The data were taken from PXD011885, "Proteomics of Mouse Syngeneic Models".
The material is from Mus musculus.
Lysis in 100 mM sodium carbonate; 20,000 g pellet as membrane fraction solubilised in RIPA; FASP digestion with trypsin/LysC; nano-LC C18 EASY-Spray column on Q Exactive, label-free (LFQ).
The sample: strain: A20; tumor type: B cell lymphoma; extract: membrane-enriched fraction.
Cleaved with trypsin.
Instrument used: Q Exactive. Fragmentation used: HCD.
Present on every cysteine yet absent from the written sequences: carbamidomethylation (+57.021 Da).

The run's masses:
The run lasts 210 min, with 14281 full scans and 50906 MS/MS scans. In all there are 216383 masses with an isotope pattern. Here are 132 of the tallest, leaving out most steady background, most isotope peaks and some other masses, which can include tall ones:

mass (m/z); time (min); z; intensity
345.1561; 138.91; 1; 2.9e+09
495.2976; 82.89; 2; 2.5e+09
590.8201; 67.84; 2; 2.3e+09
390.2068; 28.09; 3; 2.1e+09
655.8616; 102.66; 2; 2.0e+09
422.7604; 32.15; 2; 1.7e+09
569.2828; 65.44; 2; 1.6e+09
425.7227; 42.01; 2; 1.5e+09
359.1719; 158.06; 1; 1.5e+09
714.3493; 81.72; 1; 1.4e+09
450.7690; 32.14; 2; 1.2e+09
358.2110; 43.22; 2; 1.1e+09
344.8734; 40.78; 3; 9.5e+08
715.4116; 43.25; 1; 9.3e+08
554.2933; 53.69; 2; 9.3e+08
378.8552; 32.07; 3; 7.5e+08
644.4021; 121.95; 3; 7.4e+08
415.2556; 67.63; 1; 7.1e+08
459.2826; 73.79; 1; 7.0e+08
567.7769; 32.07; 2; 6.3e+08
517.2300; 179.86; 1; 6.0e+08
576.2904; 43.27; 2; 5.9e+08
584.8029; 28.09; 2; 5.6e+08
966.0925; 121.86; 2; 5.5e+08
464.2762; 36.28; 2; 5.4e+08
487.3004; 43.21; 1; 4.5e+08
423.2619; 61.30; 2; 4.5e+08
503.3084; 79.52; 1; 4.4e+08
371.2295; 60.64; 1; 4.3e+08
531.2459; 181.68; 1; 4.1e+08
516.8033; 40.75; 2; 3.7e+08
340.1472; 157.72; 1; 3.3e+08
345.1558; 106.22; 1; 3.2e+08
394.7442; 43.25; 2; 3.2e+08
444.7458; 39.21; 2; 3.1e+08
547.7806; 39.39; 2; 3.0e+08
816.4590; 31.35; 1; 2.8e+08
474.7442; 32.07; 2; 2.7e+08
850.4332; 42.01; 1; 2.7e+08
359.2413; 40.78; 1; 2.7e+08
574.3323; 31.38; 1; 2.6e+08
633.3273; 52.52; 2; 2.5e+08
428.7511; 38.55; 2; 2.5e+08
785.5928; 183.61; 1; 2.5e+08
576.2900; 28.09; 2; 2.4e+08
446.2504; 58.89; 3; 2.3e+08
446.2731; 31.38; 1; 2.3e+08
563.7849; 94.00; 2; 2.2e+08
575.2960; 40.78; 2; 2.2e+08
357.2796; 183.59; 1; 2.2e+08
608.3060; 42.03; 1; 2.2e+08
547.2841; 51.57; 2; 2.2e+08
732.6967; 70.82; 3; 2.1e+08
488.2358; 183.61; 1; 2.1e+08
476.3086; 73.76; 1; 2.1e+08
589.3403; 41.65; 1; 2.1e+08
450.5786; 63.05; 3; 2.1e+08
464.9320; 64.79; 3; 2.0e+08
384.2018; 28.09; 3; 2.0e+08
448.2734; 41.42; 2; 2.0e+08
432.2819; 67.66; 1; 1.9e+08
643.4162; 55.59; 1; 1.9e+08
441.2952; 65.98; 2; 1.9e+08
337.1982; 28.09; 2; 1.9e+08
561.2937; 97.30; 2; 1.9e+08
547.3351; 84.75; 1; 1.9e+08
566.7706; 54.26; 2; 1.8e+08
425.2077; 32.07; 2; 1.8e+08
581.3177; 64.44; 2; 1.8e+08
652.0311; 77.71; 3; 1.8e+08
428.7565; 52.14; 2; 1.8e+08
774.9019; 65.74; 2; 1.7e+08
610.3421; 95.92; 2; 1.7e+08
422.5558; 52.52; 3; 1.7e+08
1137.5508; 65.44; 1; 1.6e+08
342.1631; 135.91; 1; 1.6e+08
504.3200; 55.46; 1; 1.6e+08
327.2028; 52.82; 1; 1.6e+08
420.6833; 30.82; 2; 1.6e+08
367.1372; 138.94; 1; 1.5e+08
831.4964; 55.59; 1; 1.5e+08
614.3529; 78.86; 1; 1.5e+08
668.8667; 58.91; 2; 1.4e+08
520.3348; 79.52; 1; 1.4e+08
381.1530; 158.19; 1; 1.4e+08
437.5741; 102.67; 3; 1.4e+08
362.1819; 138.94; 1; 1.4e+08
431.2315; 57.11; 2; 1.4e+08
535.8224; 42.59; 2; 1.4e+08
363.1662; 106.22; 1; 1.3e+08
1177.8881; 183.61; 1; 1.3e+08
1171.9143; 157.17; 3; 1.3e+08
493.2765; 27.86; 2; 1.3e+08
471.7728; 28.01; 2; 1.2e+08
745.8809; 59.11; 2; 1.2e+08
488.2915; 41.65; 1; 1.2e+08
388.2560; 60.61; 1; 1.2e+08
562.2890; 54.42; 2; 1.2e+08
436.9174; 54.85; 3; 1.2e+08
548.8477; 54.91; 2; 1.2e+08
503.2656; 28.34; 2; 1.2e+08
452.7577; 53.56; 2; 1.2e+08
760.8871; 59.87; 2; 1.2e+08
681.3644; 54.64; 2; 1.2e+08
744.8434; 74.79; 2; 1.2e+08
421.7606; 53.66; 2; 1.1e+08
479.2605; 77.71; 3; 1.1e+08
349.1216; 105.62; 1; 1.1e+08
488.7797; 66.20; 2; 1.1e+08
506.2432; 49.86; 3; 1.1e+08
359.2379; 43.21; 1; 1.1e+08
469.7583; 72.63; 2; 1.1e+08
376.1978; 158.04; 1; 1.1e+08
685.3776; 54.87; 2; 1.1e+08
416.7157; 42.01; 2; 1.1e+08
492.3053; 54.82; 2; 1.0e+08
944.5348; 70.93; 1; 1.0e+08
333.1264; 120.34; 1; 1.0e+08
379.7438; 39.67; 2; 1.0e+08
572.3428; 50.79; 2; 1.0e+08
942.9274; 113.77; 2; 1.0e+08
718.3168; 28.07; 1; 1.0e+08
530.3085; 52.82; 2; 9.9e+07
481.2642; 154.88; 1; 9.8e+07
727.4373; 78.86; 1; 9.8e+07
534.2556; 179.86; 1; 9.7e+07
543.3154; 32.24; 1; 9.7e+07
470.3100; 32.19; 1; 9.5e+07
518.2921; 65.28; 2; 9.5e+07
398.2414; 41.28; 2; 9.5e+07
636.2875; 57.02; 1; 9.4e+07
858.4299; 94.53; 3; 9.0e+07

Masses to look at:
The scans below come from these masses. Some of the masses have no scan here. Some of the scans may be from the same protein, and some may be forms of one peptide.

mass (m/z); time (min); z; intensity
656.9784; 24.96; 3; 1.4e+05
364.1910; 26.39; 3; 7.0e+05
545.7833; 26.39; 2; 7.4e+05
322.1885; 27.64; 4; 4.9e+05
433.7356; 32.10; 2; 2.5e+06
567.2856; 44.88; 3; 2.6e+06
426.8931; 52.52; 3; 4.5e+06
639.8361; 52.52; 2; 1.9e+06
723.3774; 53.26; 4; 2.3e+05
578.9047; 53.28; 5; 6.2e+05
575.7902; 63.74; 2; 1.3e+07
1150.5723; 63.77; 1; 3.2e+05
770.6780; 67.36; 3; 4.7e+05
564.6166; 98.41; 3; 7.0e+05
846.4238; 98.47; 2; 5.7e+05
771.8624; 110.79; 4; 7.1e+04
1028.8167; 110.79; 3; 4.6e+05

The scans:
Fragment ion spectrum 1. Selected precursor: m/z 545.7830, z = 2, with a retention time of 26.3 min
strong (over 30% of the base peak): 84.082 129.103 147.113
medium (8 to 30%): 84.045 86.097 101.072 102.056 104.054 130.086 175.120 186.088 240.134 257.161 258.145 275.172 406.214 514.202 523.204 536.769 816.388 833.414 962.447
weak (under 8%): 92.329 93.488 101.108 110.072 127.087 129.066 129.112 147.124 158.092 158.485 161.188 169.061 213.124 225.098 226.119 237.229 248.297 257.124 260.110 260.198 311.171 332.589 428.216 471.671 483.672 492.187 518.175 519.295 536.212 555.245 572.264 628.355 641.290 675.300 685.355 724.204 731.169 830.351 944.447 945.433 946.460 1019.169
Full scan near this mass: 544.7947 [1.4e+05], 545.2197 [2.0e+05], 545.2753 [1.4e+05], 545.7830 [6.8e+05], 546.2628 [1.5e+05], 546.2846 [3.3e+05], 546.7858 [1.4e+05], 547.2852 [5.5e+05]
What it could be:
* KENAELMQK	confident, 99%
Ions assigned: [(84.082, "Imm-K-17"), (129.103, "y1-18"), (147.113, "y1"), (130.086, "y1-17"), (240.134, "b2-18"), (101.072, "Imm-Q"), (258.145, "b2"), (84.045, "Imm-E-18"), (536.769, "prec-18^2+"), (86.097, "Imm-L/I"), (833.414, "y7"), (962.447, "y8"), (104.054, "Imm-M"), (275.172, "y2"), (816.388, "b7"), (257.161, "y2-18"), (406.214, "y3"), (102.056, "Imm-E"), (944.447, "b8"), (101.108, "a1"), (945.433, "y8-17"), (428.216, "internal NAEL"), (572.264, "b5"), (685.355, "b6"), (519.295, "y4"), (555.245, "b5-17")]

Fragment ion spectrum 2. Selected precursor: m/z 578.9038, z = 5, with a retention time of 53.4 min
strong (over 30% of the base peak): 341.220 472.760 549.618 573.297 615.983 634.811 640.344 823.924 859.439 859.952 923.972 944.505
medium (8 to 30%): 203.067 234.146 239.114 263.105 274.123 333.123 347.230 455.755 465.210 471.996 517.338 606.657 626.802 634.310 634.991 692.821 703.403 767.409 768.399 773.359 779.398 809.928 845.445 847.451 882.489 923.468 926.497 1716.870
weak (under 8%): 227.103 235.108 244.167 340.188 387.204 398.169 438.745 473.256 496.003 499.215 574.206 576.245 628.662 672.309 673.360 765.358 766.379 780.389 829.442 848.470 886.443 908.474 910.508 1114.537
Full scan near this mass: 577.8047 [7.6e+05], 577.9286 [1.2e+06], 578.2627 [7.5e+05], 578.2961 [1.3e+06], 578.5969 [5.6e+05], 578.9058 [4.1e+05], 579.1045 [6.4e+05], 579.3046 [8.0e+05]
What it could be:
* AQRPSQVHGLRDETAAQTPGSGEAVLSK	fairly confident, 90%
Ions assigned: [(549.618, "b15^3+"), (823.924, "b15^2+"), (859.439, "b16^2+"), (573.297, "b16^3+"), (615.983, "b17^3+"), (472.760, "y10^2+"), (944.505, "y10"), (703.403, "y7"), (847.451, "y9"), (923.468, "b17^2+"), (234.146, "y2"), (779.398, "b14-18^2+"), (347.230, "y3"), (926.497, "y10-18"), (517.338, "y5"), (767.409, "b7"), (829.442, "y9-18"), (1114.537, "b22-17^2+"), (673.360, "b12^2+"), (886.443, "b26^3+"), (499.215, "internal PGSGEA"), (387.204, "y8-17^2+")]

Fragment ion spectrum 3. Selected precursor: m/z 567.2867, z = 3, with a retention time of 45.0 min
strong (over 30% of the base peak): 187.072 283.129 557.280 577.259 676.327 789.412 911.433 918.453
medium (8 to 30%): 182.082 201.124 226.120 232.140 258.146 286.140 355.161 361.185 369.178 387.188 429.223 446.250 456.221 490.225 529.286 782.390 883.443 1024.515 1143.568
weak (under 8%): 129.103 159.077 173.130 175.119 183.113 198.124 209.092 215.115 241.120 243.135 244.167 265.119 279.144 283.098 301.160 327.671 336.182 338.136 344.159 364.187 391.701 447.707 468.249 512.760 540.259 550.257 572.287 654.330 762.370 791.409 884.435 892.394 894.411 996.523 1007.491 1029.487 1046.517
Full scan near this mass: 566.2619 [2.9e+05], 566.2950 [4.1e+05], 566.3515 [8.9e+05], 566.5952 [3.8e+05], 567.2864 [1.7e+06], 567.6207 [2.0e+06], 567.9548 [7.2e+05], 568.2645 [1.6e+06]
What it could be:
* RGSQQPQELVSEEGR	confident, 99%
Ions assigned: [(557.280, "b5"), (577.259, "y5"), (676.327, "y6"), (911.433, "b8"), (918.453, "y8"), (187.072, "internal EG"), (789.412, "y7"), (529.286, "a5"), (226.120, "internal QP"), (429.223, "b4"), (355.161, "internal PQE"), (1024.515, "b9"), (456.221, "b8^2+"), (490.225, "y4"), (361.185, "y3"), (782.390, "b7"), (232.140, "y2"), (1143.568, "y10"), (883.443, "a8"), (894.411, "b8-17"), (391.701, "b7^2+"), (572.287, "y10^2+"), (1029.487, "y9-17"), (159.077, "internal EG-28"), (447.707, "b8-17^2+"), (198.124, "internal QP-28"), (654.330, "b6"), (512.760, "b9^2+"), (175.119, "y1"), (327.671, "b6^2+"), (279.144, "b5^2+"), (996.523, "a9"), (301.160, "b3"), (243.135, "internal EL"), (1046.517, "y9"), (468.249, "internal PQEL"), (540.259, "b5-17"), (1007.491, "b9-17"), (344.159, "y3-17"), (215.115, "b4^2+")]

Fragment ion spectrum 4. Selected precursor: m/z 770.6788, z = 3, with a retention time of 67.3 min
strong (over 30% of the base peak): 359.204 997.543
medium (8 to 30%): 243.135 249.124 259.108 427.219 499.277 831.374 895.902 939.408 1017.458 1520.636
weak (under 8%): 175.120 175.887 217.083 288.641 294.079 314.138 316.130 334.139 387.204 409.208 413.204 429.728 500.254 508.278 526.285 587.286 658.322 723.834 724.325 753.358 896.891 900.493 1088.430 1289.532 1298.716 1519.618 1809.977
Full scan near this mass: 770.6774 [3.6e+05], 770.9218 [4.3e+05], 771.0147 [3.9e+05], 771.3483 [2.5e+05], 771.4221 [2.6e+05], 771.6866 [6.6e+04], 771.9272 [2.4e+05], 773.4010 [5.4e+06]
What it could be:
* EFGVSESQGTDAEDLRDDPSR	confident, 99%
Ions assigned: [(359.204, "y3"), (939.408, "y17^2+"), (831.374, "y15^2+"), (1017.458, "y19^2+"), (259.108, "b2-18"), (249.124, "a2"), (895.902, "y16^2+"), (723.834, "y13^2+"), (334.139, "b3"), (587.286, "y10^2+"), (175.120, "y1"), (429.728, "y7^2+"), (316.130, "b3-18"), (217.083, "internal SE")]

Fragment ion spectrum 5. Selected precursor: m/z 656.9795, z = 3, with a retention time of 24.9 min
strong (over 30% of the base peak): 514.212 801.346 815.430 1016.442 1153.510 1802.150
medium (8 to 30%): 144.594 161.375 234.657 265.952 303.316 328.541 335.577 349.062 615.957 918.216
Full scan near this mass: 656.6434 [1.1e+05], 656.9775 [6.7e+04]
What it could be:
* RQQESGDQSHPDSQQLK picked at isotope +1	tentative, 60%
Ions assigned: [(815.430, "y7"), (1016.442, "b9"), (1153.510, "b10"), (801.346, "b7")]

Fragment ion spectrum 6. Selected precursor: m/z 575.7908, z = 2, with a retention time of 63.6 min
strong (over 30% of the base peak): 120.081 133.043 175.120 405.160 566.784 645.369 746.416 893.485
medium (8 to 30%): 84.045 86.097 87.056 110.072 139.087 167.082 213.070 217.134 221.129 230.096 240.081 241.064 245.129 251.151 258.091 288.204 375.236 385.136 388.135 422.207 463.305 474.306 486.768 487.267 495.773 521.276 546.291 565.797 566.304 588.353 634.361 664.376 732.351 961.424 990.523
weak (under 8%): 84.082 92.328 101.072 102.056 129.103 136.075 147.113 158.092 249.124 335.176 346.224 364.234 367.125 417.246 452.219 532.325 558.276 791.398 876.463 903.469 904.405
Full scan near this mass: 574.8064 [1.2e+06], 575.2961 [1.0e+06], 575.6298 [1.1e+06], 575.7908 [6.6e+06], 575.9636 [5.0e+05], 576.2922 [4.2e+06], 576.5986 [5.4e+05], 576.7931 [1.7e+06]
What it could be:
* CPFTGNVSIR	confident, 99%
Ions assigned: [(746.416, "y7"), (645.369, "y6"), (893.485, "y8"), (120.081, "Imm-F"), (405.160, "b3"), (566.784, "prec-18^2+"), (133.043, "a1"), (175.120, "y1"), (495.773, "y9^2+"), (217.134, "internal PF-28"), (86.097, "Imm-L/I"), (375.236, "y3"), (258.091, "b2"), (230.096, "a2"), (588.353, "y5"), (245.129, "internal PF"), (240.081, "b2-18"), (87.056, "Imm-N"), (474.306, "y4"), (221.129, "internal FT-28"), (486.768, "y9-18^2+"), (288.204, "y2"), (249.124, "internal FT"), (158.092, "y1-17"), (876.463, "y8-17")]

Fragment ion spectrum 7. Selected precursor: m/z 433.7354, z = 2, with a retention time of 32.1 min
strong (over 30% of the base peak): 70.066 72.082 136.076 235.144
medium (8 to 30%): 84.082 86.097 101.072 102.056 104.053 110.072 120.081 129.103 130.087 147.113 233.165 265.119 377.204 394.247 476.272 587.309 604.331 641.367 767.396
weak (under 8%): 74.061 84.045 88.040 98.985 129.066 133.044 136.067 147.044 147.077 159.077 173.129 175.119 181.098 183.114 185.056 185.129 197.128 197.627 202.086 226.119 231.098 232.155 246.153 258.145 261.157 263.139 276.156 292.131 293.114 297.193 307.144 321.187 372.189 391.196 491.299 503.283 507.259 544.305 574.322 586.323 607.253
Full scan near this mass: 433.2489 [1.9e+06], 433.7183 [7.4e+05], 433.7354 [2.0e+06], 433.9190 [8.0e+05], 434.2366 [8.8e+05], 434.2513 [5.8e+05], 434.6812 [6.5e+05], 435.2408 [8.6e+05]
What it could be:
* VYQVTEK	confident, 99%
Ions assigned: [(136.076, "Imm-Y"), (72.082, "Imm-V"), (235.144, "a2"), (147.113, "y1"), (129.103, "y1-18"), (84.082, "Imm-K-17"), (377.204, "y3"), (101.072, "Imm-Q"), (130.087, "y1-17"), (102.056, "Imm-E"), (604.331, "y5"), (587.309, "y5-17"), (767.396, "y6"), (476.272, "y4"), (84.045, "Imm-E-18"), (292.131, "internal YQ"), (586.323, "y5-18"), (258.145, "y2-18"), (74.061, "Imm-T"), (276.156, "y2"), (263.139, "b2"), (231.098, "internal TE"), (391.196, "b3")]
Probable co-eluting peptide: KPAPPPAPPQATK (3+), giving b3 297.193, b4 394.247, b5 491.299, y6 641.367

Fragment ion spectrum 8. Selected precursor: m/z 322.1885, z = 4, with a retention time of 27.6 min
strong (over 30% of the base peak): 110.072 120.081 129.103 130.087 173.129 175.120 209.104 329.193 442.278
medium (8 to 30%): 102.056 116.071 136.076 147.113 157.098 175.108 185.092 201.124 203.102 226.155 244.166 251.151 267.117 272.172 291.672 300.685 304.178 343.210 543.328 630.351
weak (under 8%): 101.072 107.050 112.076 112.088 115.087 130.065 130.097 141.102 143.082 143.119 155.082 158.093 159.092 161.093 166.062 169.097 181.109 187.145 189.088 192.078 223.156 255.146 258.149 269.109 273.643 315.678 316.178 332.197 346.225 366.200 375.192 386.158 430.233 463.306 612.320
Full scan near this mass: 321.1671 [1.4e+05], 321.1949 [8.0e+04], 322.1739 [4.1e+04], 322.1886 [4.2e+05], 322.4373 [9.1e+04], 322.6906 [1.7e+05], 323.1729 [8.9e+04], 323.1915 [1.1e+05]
What it could be:
* GLNIFAVEVAPR	fairly confident, 90%
Ions assigned: [(442.278, "y4"), (120.081, "Imm-F"), (175.120, "y1"), (272.172, "y2"), (343.210, "y3"), (102.056, "Imm-E"), (251.151, "y9^4+"), (112.088, "Imm-R-17"), (255.146, "y2-17"), (158.093, "y1-17"), (143.119, "a2"), (332.197, "internal IFA")]

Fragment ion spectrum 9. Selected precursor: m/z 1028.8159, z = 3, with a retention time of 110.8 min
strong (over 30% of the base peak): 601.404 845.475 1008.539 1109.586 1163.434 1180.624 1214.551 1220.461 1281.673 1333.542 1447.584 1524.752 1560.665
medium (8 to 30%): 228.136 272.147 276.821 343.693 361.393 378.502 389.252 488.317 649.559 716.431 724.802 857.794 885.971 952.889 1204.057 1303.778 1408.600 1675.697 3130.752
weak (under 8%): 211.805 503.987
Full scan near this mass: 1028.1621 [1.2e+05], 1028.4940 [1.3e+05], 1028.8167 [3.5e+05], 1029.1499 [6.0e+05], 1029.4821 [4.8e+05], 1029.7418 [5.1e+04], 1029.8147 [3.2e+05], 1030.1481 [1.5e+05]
What it could be:
* AGMEEDHTYEGLNIDQTATYEDIVTLR	confident, 99%
Ions assigned: [(1109.586, "y9"), (1180.624, "y10"), (1008.539, "y8"), (1281.673, "y11"), (1220.461, "b11"), (1447.584, "b13"), (601.404, "y5"), (845.475, "y7"), (1333.542, "b12"), (1163.434, "b10"), (1524.752, "y13"), (1560.665, "b14"), (389.252, "y3"), (488.317, "y4"), (716.431, "y6"), (1675.697, "b15"), (228.136, "internal LN")]

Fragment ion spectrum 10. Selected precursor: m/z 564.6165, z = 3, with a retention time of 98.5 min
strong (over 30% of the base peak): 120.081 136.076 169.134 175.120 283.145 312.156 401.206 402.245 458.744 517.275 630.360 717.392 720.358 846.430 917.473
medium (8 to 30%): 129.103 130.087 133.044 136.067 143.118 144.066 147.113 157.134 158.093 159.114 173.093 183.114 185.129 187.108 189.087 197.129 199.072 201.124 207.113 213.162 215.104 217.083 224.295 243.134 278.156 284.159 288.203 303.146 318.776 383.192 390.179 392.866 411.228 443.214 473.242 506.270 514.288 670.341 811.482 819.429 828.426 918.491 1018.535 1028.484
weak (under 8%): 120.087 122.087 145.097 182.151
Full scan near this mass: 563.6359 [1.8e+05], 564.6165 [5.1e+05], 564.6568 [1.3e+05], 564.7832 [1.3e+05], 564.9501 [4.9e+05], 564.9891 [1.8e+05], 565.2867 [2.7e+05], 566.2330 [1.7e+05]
What it could be:
* DTIALCTAESIDNLR	confident, 99%
Ions assigned: [(717.392, "y6"), (846.430, "y7"), (517.275, "y4"), (312.156, "b3-18"), (917.473, "y8"), (402.245, "y3"), (630.360, "y5"), (401.206, "b4"), (175.120, "y1"), (189.087, "a2"), (1018.535, "y9"), (217.083, "b2"), (133.044, "Imm-C(cam)"), (185.129, "internal IA"), (199.072, "b2-18"), (828.426, "y7-18"), (514.288, "b5"), (201.124, "internal SI"), (288.203, "y2"), (183.114, "internal SI-18"), (157.134, "internal IA-28"), (158.093, "y1-17"), (173.093, "internal TA"), (383.192, "b4-18"), (145.097, "internal TA-28")]

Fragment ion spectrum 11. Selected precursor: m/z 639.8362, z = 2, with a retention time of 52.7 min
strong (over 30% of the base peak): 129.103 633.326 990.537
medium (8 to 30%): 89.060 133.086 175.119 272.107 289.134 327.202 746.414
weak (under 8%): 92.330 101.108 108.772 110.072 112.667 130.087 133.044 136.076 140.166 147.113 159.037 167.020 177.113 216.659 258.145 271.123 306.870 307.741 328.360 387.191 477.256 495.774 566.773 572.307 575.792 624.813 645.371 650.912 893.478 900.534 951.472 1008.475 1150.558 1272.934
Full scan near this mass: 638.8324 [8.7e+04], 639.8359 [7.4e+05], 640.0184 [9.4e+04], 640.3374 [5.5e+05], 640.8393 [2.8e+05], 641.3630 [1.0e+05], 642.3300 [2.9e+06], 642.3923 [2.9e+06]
Relative to scan 6, this peptide measures about 128.09 Da heavier. Shared peaks include scan 6's y1, y6, y7, y8 and y9^2+.
What it could be:
* KCPFTGNVSIR	confident, 99%
Ions assigned: [(990.537, "y9"), (289.134, "b2"), (175.119, "y1"), (746.414, "y7"), (272.107, "b2-17"), (495.774, "y9^2+"), (645.371, "y6"), (271.123, "b2-18"), (133.044, "Imm-C(cam)"), (566.773, "y10-18^2+"), (893.478, "y8"), (101.108, "a1"), (1150.558, "y10"), (575.792, "y10^2+")]

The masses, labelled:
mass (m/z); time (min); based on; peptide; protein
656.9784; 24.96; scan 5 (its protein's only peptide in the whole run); RQQESGDQSHPDSQQLK picked at isotope +1 (uncertain); Kif15, if the peptide is right (rests on one peptide)
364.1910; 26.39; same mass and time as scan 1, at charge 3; KENAELMQK; Mia3
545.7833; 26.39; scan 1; KENAELMQK; Mia3
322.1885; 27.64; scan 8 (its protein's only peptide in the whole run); GLNIFAVEVAPR; Efcab7 (rests on one peptide)
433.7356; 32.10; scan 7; VYQVTEK; Mia3
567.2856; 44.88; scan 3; RGSQQPQELVSEEGR; Cd79b
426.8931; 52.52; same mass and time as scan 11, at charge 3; KCPFTGNVSIR; Rps11
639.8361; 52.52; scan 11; KCPFTGNVSIR; Rps11
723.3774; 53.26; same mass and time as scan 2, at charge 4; AQRPSQVHGLRDETAAQTPGSGEAVLSK; Mia3
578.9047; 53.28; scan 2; AQRPSQVHGLRDETAAQTPGSGEAVLSK; Mia3
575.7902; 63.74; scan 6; CPFTGNVSIR; Rps11
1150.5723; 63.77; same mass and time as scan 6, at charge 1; CPFTGNVSIR; Rps11
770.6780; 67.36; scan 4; EFGVSESQGTDAEDLRDDPSR; Mia3
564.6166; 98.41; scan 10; DTIALCTAESIDNLR; Atp11c
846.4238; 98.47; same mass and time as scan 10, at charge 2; DTIALCTAESIDNLR; Atp11c
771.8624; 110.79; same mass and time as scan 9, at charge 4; AGMEEDHTYEGLNIDQTATYEDIVTLR; Cd79b
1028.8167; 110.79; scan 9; AGMEEDHTYEGLNIDQTATYEDIVTLR; Cd79b

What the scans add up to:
- Scans 1, 2, 4 and 7: 4 peptides of Transport and Golgi organization protein 1 homolog (Mia3, Q8BI84). These scans cover residues 800-827, 865-885, 1235-1241 and 1252-1260 of its 1930 residues.
- Scans 3 and 9: 2 peptides of B-cell antigen receptor complex-associated protein beta chain (Cd79b, P15530). These scans cover residues 79-93 and 187-213 of its 228 residues.
- Scans 6 and 11: 2 peptides of Small ribosomal subunit protein uS17 (Rps11, P62281). These scans cover residues 59-69 of its 158 residues.